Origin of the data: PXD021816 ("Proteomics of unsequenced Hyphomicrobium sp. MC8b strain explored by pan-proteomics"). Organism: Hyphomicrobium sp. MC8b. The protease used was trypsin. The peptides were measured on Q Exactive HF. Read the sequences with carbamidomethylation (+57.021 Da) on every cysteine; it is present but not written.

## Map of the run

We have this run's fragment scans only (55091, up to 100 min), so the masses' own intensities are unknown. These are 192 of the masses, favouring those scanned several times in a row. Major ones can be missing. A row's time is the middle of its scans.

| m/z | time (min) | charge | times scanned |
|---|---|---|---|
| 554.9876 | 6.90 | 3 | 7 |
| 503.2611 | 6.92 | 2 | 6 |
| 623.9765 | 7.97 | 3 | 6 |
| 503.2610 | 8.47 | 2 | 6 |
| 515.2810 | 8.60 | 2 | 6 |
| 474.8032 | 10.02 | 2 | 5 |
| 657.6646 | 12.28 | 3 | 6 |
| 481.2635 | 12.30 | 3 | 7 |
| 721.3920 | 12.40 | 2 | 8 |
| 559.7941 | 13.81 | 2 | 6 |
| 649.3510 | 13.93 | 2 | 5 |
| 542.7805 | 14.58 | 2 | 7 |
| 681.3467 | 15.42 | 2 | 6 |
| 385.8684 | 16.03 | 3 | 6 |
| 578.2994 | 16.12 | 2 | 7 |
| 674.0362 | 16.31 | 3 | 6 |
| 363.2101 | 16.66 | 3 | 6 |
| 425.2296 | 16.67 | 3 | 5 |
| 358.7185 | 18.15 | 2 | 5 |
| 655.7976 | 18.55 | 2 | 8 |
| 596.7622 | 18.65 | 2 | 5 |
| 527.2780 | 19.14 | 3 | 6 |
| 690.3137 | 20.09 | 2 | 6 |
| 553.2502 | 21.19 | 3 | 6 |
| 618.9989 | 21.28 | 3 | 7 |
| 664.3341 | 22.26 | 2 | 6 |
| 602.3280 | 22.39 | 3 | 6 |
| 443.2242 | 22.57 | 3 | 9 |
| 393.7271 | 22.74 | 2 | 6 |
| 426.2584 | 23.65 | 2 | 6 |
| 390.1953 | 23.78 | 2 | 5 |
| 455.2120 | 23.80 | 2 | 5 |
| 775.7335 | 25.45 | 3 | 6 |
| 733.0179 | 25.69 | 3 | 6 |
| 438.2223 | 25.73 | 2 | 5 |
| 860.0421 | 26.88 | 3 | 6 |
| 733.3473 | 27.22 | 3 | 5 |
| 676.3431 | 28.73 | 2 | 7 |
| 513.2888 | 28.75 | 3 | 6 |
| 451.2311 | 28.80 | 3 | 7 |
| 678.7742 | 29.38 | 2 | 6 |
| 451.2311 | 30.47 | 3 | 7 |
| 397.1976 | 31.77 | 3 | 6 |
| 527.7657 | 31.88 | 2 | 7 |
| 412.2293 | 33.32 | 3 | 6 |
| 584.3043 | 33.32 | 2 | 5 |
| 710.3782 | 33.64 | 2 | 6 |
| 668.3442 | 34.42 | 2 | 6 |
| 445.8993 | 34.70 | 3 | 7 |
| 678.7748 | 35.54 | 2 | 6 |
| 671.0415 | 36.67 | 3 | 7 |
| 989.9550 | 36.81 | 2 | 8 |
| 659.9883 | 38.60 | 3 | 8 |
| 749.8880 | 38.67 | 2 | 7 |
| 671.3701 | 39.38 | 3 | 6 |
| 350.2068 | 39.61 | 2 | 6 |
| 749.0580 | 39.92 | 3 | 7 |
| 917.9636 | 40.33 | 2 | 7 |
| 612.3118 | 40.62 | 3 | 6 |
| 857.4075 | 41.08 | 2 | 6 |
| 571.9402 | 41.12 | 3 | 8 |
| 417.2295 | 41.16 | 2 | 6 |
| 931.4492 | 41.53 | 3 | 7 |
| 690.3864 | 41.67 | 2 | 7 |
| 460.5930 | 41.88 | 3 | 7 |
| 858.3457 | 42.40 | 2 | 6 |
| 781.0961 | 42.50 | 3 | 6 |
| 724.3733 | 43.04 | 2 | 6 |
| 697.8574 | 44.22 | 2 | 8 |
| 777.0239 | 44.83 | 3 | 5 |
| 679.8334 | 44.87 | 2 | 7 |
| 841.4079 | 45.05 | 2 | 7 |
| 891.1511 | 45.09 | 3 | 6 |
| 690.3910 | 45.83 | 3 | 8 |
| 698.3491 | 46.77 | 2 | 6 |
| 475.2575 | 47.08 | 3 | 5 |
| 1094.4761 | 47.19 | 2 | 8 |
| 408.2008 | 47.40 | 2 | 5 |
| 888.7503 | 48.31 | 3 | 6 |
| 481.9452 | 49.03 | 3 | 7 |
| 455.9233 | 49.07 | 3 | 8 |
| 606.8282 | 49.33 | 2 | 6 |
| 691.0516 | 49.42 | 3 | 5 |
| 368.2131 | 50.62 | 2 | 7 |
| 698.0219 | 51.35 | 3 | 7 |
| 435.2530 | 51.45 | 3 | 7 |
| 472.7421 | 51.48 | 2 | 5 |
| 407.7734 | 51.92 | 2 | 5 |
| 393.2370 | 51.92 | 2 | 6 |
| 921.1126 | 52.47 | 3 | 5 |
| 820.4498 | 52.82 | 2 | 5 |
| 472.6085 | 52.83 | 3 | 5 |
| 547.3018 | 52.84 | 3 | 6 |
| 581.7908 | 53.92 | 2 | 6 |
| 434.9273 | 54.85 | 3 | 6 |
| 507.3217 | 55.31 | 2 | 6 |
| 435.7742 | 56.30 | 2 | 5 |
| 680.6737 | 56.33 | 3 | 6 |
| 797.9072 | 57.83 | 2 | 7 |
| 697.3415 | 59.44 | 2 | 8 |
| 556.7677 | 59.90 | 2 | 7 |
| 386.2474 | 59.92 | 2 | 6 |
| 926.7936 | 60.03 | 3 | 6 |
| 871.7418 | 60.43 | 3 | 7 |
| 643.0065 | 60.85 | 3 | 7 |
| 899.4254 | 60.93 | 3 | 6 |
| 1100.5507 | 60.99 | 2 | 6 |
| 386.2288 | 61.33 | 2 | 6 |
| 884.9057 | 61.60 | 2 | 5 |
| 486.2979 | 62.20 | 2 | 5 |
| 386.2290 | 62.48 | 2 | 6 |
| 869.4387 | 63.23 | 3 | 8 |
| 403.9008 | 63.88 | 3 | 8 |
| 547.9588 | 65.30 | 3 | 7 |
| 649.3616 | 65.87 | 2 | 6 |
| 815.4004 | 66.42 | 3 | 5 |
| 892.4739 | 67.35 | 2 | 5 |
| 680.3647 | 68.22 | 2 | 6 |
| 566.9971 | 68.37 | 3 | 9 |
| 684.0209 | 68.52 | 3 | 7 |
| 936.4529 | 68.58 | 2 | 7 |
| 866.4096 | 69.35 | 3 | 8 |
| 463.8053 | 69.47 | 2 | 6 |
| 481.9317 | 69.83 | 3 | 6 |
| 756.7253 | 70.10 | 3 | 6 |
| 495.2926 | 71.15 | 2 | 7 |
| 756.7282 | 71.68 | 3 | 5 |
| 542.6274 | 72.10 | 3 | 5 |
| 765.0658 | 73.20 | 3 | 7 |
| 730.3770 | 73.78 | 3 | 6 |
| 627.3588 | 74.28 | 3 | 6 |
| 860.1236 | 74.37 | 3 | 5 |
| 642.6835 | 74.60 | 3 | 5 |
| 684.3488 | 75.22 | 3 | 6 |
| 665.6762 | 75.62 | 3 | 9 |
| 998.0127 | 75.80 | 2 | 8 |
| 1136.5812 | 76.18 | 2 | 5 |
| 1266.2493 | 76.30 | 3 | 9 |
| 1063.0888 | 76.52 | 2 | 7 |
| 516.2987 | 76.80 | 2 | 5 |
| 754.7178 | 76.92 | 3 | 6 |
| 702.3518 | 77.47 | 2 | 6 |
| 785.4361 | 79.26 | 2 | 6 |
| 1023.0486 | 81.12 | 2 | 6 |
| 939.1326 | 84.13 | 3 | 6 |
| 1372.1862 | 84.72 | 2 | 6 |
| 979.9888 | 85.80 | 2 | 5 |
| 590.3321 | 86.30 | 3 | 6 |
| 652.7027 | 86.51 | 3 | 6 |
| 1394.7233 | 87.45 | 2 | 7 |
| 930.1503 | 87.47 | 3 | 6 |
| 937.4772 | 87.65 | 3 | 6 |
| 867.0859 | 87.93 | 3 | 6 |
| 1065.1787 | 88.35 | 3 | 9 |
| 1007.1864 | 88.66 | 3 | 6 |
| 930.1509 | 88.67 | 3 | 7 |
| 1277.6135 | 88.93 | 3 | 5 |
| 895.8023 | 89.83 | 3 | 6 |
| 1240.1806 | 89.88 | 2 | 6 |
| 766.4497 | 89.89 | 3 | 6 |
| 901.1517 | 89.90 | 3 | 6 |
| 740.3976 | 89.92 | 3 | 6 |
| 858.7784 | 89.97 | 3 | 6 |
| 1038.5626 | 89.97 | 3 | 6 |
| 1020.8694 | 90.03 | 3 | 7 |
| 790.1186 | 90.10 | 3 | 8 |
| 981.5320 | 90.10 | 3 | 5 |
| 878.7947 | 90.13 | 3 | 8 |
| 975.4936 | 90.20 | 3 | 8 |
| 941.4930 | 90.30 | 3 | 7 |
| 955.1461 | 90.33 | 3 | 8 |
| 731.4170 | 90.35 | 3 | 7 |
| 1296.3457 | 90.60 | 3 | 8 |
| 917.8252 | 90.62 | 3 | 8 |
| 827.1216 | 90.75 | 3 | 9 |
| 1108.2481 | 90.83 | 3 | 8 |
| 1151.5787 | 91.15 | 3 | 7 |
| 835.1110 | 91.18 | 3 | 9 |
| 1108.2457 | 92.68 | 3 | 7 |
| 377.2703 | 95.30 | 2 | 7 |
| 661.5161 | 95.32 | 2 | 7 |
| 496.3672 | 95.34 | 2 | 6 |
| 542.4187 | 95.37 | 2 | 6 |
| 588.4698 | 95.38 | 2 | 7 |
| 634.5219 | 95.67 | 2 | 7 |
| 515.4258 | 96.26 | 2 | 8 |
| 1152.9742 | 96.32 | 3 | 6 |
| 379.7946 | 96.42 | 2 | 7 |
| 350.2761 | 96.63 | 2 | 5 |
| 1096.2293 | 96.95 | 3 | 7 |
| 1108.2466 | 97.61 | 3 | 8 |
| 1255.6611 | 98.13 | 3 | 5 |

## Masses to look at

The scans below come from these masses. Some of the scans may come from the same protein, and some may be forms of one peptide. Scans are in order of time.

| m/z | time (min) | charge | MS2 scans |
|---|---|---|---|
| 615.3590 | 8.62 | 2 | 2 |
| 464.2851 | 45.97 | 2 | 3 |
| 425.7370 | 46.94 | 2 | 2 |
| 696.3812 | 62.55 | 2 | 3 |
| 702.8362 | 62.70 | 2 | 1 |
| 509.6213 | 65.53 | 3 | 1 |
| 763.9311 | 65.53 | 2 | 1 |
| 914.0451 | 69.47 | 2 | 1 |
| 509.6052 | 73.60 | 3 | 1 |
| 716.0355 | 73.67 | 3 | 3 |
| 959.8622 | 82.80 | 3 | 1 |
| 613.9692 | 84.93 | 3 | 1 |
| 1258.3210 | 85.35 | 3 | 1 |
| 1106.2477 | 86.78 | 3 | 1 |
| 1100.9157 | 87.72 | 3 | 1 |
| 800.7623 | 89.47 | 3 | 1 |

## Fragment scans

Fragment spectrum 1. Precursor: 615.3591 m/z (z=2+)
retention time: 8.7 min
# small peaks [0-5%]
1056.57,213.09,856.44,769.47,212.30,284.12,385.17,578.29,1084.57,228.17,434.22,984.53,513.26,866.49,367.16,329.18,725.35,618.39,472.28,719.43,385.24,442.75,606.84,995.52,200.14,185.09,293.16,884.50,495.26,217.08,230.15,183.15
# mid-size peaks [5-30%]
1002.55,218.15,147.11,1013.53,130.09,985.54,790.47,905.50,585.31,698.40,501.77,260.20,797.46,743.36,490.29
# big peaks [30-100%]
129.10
Peaks accounted for: y1 147.11, y2 260.20, y4 490.29, y5 618.39, y6 719.43, y7 790.47, y8 905.50, y9 1002.55, y9 2+ 501.77, b2 228.17, y1-H2O 129.10, y1-NH3 130.09, y4-H2O 472.28, y9-H2O 984.53, p-NH3 2+ 606.84, internal PDA 284.12, internal PDAT 385.17, internal PDATK 513.26
Peptide candidates: {"VKPDATKTEIK": "99%"}

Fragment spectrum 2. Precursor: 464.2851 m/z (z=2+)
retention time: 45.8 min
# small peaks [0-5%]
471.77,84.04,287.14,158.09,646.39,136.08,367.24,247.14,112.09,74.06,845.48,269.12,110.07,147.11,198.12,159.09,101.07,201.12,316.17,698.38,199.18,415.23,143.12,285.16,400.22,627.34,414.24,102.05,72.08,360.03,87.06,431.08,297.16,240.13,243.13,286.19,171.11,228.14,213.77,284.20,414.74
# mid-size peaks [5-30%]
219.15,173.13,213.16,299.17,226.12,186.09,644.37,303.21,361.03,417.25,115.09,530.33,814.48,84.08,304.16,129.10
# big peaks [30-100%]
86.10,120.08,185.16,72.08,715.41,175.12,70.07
Peaks accounted for: y1 175.12, y2 304.16, y3 417.25, y4 530.33, y5 644.37, y6 715.41, y7 814.48, b2 213.16, b3 284.20, y1-NH3 158.09, y2-NH3 287.14, y3-NH3 400.22, y5-NH3 627.34, y6-NH3 698.38, a2 185.16, internal VA-CO 143.12, internal VA 171.11, internal AN 186.09, internal NL 228.14, internal IE 243.13, internal VAN 285.16, internal ANL 299.17, immonium V 72.08, immonium E-H2O 84.04, immonium L/I 86.10, immonium N 87.06, immonium E 102.05, immonium R-NH3 112.09
Peptide candidates: {"LVANLIER": "99%"}

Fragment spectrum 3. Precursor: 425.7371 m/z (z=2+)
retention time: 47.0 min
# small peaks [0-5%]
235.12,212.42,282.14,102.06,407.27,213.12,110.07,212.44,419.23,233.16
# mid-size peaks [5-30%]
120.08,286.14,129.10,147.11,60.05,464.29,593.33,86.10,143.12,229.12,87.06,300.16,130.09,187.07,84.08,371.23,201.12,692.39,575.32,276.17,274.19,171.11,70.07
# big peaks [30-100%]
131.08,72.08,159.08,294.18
Peaks accounted for: y1 147.11, y2 294.18, y3 407.27, y4 464.29, y5 593.33, y6 692.39, b2 159.08, y1-H2O 129.10, y1-NH3 130.09, y2-H2O 276.17, y5-H2O 575.32, a1 60.05, a2 131.08, internal AV-CO 143.12, internal AV 171.11, internal EG 187.07, internal VE-CO 201.12, internal VE 229.12, internal AVE-H2O 282.14, internal VEG 286.14, internal AVE 300.16, immonium V 72.08, immonium K-NH3 84.08, immonium L/I 86.10, immonium E 102.06, immonium F 120.08
Peptide candidates: {"SAVEGLFK": "99%"}

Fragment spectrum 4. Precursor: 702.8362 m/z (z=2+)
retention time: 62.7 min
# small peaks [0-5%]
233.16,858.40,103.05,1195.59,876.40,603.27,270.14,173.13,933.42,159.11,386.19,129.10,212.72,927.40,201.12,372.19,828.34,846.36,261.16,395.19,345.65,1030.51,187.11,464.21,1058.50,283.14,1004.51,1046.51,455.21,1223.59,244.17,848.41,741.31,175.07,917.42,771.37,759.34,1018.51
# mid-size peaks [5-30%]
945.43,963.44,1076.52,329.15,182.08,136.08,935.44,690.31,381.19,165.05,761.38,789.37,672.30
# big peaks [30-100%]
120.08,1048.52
Peaks accounted for: y1 182.08, y2 329.15, b5 603.27, b6 690.31, b6 2+ 345.65, b7 789.37, b7 2+ 395.19, b8 876.40, b9 963.44, b10 1076.52, b11 1223.59, b6-H2O 672.30, b7-H2O 771.37, b7-H2O 2+ 386.19, b8-H2O 858.40, b9-H2O 945.43, b10-H2O 1058.50, a7 761.38, a8 848.41, a9 935.44, a10 1048.52, a11 1195.59, internal SV-CO 159.11, internal SL-CO 173.13, internal SS 175.07, internal SV 187.11, internal SL 201.12, internal LF-CO 233.16, internal LF 261.16, immonium F 120.08, immonium Y 136.08
Peptide candidates: {"TSREESVSSLFY": "99%"}

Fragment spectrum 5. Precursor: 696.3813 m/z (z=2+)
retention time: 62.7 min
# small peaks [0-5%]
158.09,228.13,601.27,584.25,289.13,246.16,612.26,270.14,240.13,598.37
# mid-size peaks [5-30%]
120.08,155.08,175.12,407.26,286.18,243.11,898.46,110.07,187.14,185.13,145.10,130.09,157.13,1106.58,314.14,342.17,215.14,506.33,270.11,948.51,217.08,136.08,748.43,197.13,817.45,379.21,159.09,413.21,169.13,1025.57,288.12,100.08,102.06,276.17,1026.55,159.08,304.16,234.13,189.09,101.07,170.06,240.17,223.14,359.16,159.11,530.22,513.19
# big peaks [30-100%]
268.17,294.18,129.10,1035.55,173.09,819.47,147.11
Peaks accounted for: y1 147.11, y2 294.18, y3 407.26, y4 506.33, y6 748.43, y7 819.47, y8 948.51, y9 1035.55, y10 1106.58, b2 173.09, b3 286.18, y1-H2O 129.10, y1-NH3 130.09, y2-H2O 276.17, b2-H2O 155.08, b3-H2O 268.17, a2 145.10, internal LA-CO 157.13, internal AS 159.08, internal LA 185.13, internal TL-CO 187.14, internal SE-CO 189.09, internal TL-H2O 197.13, internal TL 215.14, internal SE 217.08, internal QV 228.13, internal NQ 243.11, internal ASE-H2O 270.11, internal ASE 288.12, internal ANQ 314.14, internal NQV 342.17, internal ASEA 359.16, internal ANQV 413.21, immonium Q 101.07, immonium E 102.06, immonium F 120.08
Peptide candidates: {"ATLASEANQVIFK": "99%"}

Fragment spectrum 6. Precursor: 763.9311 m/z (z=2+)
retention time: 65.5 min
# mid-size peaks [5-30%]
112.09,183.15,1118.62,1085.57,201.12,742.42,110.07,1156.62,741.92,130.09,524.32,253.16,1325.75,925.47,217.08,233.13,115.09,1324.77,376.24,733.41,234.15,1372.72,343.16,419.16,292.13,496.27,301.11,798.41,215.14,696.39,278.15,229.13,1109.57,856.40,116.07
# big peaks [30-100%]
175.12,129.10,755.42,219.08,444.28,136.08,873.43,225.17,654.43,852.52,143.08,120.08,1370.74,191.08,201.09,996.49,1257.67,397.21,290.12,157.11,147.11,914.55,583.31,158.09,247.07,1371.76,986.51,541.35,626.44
Peaks accounted for: y1 175.12, y7 873.43, y8 986.51, y9 1085.57, y10 1156.62, y11 1257.67, y12 1370.74, b5 541.35, b6 654.43, b7 2+ 376.24, b8 914.55, b10 1118.62, y1-H2O 157.11, y1-NH3 158.09, y2-NH3 229.13, y7-NH3 856.40, b2-NH3 253.16, b5-NH3 524.32, a6 626.44, p-NH3 2+ 755.42, internal GYA 292.13, immonium R-NH3 112.09, immonium F 120.08, immonium Y 136.08
Peptide candidates: {"RITAVIPYFGYAR": "99%"}
Likely interfering peptide: SMAEIANDISVSYK, 2+, precursor 764.37. Ions: y1 147.11, b2 219.08, b3 290.12, y3 397.21, b4 419.16, y5 583.31, y6 696.39

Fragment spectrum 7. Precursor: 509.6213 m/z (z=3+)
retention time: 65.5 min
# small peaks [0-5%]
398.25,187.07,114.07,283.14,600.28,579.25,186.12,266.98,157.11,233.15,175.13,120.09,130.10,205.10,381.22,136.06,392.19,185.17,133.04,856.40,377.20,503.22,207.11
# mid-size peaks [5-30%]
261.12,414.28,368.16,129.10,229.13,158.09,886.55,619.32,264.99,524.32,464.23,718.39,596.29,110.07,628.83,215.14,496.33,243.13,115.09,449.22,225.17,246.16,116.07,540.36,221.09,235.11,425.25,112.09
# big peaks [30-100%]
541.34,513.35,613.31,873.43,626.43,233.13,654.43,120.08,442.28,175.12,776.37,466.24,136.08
Same neutral mass as scan 6, at another charge and at about the same time. Shared peaks include that scan's b5, b6, y1 and y7.
Peaks accounted for: y1 175.12, y2 246.16, y4 466.24, y5 613.31, y6 776.37, y7 873.43, b3 2+ 186.12, b4 442.28, b5 541.34, b6 654.43, y1-H2O 157.11, y1-NH3 158.09, y2-NH3 229.13, y3-NH3 392.19, y4-NH3 449.22, y5-NH3 596.29, y7-NH3 856.40, b4-NH3 425.25, b5-NH3 524.32, a4 414.28, a5 513.35, a6 626.43, internal FG 205.10, internal YA-CO 207.11, internal IT 215.14, internal GY 221.09, internal PY-CO 233.13, internal YA 235.11, internal PY 261.12, internal YFG 368.16, immonium R-NH3 112.09, immonium F 120.08, immonium Y 136.08
Peptide candidates: {"RITAVIPYFGYAR": "99%"}

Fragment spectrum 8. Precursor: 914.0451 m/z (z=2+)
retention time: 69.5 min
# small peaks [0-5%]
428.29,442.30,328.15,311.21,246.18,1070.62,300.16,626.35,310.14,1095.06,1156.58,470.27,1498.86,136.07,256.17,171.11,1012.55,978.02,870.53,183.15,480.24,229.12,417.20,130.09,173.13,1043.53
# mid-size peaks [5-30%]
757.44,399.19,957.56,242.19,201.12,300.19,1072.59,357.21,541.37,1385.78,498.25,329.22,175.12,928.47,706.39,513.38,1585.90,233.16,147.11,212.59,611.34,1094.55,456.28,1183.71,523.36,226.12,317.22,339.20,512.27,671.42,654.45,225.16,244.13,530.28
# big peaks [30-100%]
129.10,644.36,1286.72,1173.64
Peaks accounted for: y1 147.11, y2 246.18, y3 317.22, y6 644.36, y7 757.44, y10 1072.59, y11 1173.64, y12 1286.72, y13 1385.78, y14 1498.86, y15 1585.90, b2 242.19, b3 329.22, b4 442.30, b5 541.37, b6 654.45, b8 870.53, b9 957.56, y1-H2O 129.10, y1-NH3 130.09, y3-NH3 300.19, y5-NH3 530.28, y6-H2O 626.35, b2-NH3 225.16, b3-H2O 311.21, b5-H2O 523.36, a5 513.38, internal AV 171.11, internal SL-CO 173.13, internal SL 201.12, internal EAV 300.16, internal PTE-H2O 310.14, internal PTE 328.15, internal PTEA 399.19, internal ITDS 417.20, internal KSLV 428.29, internal PTEAV 498.25
Peptide candidates: {"LKSLVITDSILPTEAVK": "99%"}

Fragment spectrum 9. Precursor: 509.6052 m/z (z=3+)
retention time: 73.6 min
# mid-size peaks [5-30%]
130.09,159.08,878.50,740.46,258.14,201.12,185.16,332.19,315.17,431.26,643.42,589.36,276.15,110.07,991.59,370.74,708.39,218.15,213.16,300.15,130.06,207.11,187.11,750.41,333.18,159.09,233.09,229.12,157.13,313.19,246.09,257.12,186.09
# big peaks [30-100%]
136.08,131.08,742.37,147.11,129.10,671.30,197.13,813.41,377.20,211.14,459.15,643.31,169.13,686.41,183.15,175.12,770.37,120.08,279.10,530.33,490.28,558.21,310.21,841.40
Peaks accounted for: y1 147.11, y2 276.15, y3 377.20, y4 490.28, y5 589.36, y6 686.41, b2 159.08, b4 459.15, b5 558.21, b6 671.30, b7 770.37, b8 841.40, y1-H2O 129.10, y1-NH3 130.09, y2-H2O 258.14, a2 131.08, a7 742.37, a8 813.41, internal PV-CO 169.13, internal VI-CO 185.16, internal PV 197.13, internal VI 213.16, internal PVI 310.21, immonium Y 136.08
Peptide candidates: {"SAYDVIVAPVITEK and a sodium ion in place of a proton (+21.982 Da), position not fixed by the fragments": "90%"}

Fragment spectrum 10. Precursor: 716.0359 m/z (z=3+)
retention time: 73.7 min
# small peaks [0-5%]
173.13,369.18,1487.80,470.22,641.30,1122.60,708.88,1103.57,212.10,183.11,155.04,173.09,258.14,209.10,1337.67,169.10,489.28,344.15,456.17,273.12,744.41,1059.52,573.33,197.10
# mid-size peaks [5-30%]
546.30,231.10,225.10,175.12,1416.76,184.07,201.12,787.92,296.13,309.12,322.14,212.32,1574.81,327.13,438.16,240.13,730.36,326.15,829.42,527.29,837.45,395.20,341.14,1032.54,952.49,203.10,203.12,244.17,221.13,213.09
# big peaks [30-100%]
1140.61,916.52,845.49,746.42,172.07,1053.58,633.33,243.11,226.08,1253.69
Peaks accounted for: y1 175.12, y5 489.28, y6 546.30, y7 633.33, y8 746.42, y9 845.49, y10 916.52, y11 1053.58, y11 2+ 527.29, y12 1140.61, y13 1253.69, y14 1416.76, y14 2+ 708.88, y15 1487.80, y15 2+ 744.41, y16 1574.81, y16 2+ 787.92, y17 2+ 837.45, y19 2+ 952.49, b2 172.07, b3 243.11, b4 344.15, b17 2+ 829.42, y12-H2O 1122.60, b2-NH3 155.04, b3-H2O 225.10, b3-NH3 226.08, b4-H2O 326.15, b4-NH3 327.13, b5-NH3 456.17, internal AT 173.09, internal IS-CO 173.13, internal IS-H2O 183.11, internal IS 201.12, internal TE-CO 203.10, internal HA 209.10, internal TE-H2O 213.09, internal TE 231.10, internal VSA-H2O 240.13, internal VSA 258.14, internal SGGA 273.12, internal SHA 296.13, internal SAY 322.14, internal SHAV 395.20
Peptide candidates: {"NGATEVSAYISHAVLSGGAVSR": "99%"}

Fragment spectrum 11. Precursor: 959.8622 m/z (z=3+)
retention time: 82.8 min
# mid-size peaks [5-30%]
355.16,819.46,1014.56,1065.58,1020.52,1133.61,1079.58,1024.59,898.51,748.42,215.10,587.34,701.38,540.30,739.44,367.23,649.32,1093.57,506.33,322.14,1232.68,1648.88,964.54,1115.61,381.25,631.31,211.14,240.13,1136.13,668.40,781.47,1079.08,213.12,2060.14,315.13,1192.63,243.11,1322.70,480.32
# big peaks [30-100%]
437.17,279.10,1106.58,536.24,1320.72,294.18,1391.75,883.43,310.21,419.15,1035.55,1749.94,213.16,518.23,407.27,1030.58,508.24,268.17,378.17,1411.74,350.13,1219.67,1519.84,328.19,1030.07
Against scan 5, this peptide measures about 1485.82 Da heavier. Recurring here: scan 5's y2, y3, y4, y6, y7, y9 and y10.
Peaks accounted for: y2 294.18, y3 407.27, y4 506.33, y6 748.42, y7 819.46, y9 1035.55, y10 1106.58, y11 1219.67, y12 1320.72, y13 1391.75, y14 1519.84, y15 1648.88, y16 1749.94, b3 322.14, b4 437.17, b5 536.24, b6 649.32, b20 2+ 1030.07, b21 2+ 1065.58, b4-H2O 419.15, b5-H2O 518.23, b6-H2O 631.31, a5 508.24, internal VI 213.16, internal DV 215.10, internal NQ 243.11, internal VAP 268.17, internal YD 279.10, internal PVI 310.21, internal EAN 315.13, internal DVI 328.19, internal AYD 350.13, internal VAPV 367.23, internal YDV 378.17, internal IVAP 381.25, internal PVITE 540.30, internal PVITEK 668.40
Peptide candidates: {"SAYDVIVAPVITEKATLASEANQVIFK": "99%"}

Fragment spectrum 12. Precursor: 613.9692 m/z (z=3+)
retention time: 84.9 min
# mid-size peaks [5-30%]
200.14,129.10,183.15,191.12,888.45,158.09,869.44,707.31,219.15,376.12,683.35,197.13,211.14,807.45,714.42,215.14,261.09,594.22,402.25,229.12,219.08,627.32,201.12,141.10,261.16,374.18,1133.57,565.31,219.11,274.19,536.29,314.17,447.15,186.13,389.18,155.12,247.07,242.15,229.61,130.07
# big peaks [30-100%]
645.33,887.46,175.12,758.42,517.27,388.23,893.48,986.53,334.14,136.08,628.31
Peaks accounted for: y1 175.12, y2 274.19, y3 388.23, y4 517.27, y5 645.33, y6 758.42, y7 887.46, y8 986.53, b2 219.11, b3 334.14, b5 594.22, b6 707.31, y1-NH3 158.09, y5-H2O 627.32, y5-NH3 628.31, y5-H2O 2+ 314.17, y7-H2O 869.44, a2 191.12, internal VE-CO 201.12, internal DM-CO 219.08, internal VE 229.12, internal IQ 242.15, internal DM 247.07, internal ME 261.09, internal IF 261.16, internal MEI 374.18, internal DME 376.12, internal ADME 447.15
Peptide candidates: {"FADMEIFVEIQENVR": "99%"}

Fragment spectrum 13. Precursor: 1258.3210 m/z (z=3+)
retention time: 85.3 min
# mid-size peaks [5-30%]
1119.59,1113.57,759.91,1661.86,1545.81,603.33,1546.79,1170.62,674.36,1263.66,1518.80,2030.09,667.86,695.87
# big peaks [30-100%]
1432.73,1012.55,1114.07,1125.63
Peaks accounted for: y5 603.33, y6 674.36, y10 1119.59, y13 1432.73, y14 1545.81, b10 1012.55, b11 1125.63, b14 2+ 695.87, b15 1518.80, b15 2+ 759.91, b21 2+ 1113.57, b21 2+ isotope 1114.07
Peptide candidates: {"AGADRVLTLDLHAGQIQGFFDIPTDNLFAAPVMTR via the M+2 peak": "90%"}

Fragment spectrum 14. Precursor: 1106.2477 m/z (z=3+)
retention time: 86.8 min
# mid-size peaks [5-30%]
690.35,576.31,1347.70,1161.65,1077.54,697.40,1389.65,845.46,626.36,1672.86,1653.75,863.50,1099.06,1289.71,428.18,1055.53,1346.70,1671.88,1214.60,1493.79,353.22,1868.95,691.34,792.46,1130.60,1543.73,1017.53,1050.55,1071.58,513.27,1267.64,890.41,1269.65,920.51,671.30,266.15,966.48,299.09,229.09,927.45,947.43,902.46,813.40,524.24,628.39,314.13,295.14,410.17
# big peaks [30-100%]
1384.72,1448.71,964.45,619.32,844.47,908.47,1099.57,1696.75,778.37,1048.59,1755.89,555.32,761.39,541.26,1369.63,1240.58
Peaks accounted for: y5 619.32, y6 690.35, y7 761.39, y8 908.47, y13 1448.71, b7 792.46, b8 863.50, b9 920.51, b10 1048.59, b11 1161.65, b12 1289.71, b14 1493.79, b16 1755.89, b17 1868.95, y5-CH4SO 555.32, y6-CH4SO 626.36, y7-CH4SO 697.40, y10-CH4SO 1071.58, y13-CH4SO 1384.72, b23-H2O 2+ 1269.65, internal PTD 314.13, internal FFD 410.17, internal PTDN 428.18, internal PTDNL 541.26
Peptide candidates: {"VLTLDLHAGQIQGFFDIPTDNLFAAPVM[Oxidation]TR": "90%"}

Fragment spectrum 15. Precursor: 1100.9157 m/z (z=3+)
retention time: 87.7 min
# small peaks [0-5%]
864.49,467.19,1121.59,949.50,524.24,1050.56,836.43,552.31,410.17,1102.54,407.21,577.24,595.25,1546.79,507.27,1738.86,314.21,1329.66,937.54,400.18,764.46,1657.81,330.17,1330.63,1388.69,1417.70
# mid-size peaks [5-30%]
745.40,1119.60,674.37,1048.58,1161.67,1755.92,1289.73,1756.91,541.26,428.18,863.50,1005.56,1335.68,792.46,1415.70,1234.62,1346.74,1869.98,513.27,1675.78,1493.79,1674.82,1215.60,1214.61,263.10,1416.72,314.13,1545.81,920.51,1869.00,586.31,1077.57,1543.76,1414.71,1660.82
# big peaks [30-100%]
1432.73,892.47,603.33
Relative to scan 14, the neutral mass is about 16.00 Da lighter. Recurring here: scan 14's b7, b8, b9, b10, b11 and b12. Shifted by that mass: scan 14's y5 to 603.33, y6 to 674.37, y7 to 745.40, y8 to 892.47, y13 to 1432.73.
Peaks accounted for: y3 407.21, y5 603.33, y6 674.37, y7 745.40, y8 892.47, y9 1005.56, y10 1119.60, y11 1234.62, y12 1335.68, y13 1432.73, y14 1545.81, y15 1660.82, b3 314.21, b7 792.46, b8 863.50, b9 920.51, b10 1048.58, b11 1161.67, b12 1289.73, b13 1346.74, b16 1755.92, b17 1869.00, y5-NH3 586.31, y13-H2O 1414.71, y13-NH3 1415.70, b16-NH3 1738.86, a7 764.46, internal FD 263.10, internal PTD 314.13, internal TLD 330.17, internal FFD 410.17, internal PTDN 428.18, internal GFFD 467.19, internal PTDNL 541.26
Peptide candidates: {"VLTLDLHAGQIQGFFDIPTDNLFAAPVMTR": "90%"}

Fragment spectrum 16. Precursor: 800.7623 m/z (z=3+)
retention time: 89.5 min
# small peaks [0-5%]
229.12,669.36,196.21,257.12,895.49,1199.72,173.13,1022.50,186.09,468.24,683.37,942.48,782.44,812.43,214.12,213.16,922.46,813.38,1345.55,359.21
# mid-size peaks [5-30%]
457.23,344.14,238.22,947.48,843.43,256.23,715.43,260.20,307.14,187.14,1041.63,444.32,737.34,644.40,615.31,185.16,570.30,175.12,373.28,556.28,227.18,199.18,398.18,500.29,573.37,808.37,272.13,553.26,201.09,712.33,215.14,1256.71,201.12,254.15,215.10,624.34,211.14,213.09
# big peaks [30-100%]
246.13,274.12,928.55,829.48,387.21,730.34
Peaks accounted for: y2 260.20, y3 373.28, y3 2+ 187.14, y4 444.32, y5 573.37, y6 644.40, y7 715.43, y8 829.48, y9 928.55, y10 1041.63, y13 1256.71, b2 274.12, b3 387.21, b4 500.29, b5 615.31, b6 730.34, b7 843.43, b8 942.48, b6-H2O 712.33, a2 246.13, a3 359.21, internal IV-CO 185.16, internal NA 186.09, internal IL-CO 199.18, internal AE 201.09, internal ID-CO 201.12, internal IV 213.16, internal VN 214.12, internal VD 215.10, internal TL 215.14, internal IL 227.18, internal ID 229.12, internal NAA 257.12, internal AAE 272.13, internal IDD 344.14
Peptide candidates: {"CILIDDIVDSGGTLVNAAEALLK": "99%"}

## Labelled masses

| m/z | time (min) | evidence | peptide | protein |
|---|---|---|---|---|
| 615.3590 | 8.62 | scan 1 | VKPDATKTEIK | rplW |
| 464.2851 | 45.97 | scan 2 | LVANLIER | prs |
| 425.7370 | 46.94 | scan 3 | SAVEGLFK | a variant or close relative of rplW |
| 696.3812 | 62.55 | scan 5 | ATLASEANQVIFK | rplW |
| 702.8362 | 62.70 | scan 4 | TSREESVSSLFY | prs |
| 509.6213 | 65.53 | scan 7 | RITAVIPYFGYAR | prs |
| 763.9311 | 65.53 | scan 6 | RITAVIPYFGYAR | prs |
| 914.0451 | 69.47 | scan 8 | LKSLVITDSILPTEAVK | prs |
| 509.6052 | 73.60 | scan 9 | SAYDVIVAPVITEK and a sodium ion in place of a proton (+21.982 Da), position not fixed by the fragments | rplW |
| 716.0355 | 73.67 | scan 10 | NGATEVSAYISHAVLSGGAVSR | prs |
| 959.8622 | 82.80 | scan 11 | SAYDVIVAPVITEKATLASEANQVIFK | rplW |
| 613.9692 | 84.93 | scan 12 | FADMEIFVEIQENVR | prs |
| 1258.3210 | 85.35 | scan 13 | AGADRVLTLDLHAGQIQGFFDIPTDNLFAAPVMTR via the M+2 peak | a variant or close relative of prs |
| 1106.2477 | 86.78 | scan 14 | VLTLDLHAGQIQGFFDIPTDNLFAAPVM[Oxidation]TR | prs |
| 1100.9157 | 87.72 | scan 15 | VLTLDLHAGQIQGFFDIPTDNLFAAPVMTR | prs |
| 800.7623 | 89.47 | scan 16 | CILIDDIVDSGGTLVNAAEALLK | prs |

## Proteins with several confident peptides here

- Scans 1, 3, 5, 9 and 11: 5 peptides of Large ribosomal subunit protein uL23 (rplW, N0B7F8, Hyphomicrobium denitrificans) or of its close relatives.
- Scans 2, 4, 6, 7, 8, 10, 12, 13, 14, 15 and 16: 9 peptides of Ribose-phosphate pyrophosphokinase (prs, N0BFL2, Hyphomicrobium denitrificans) or of its close relatives.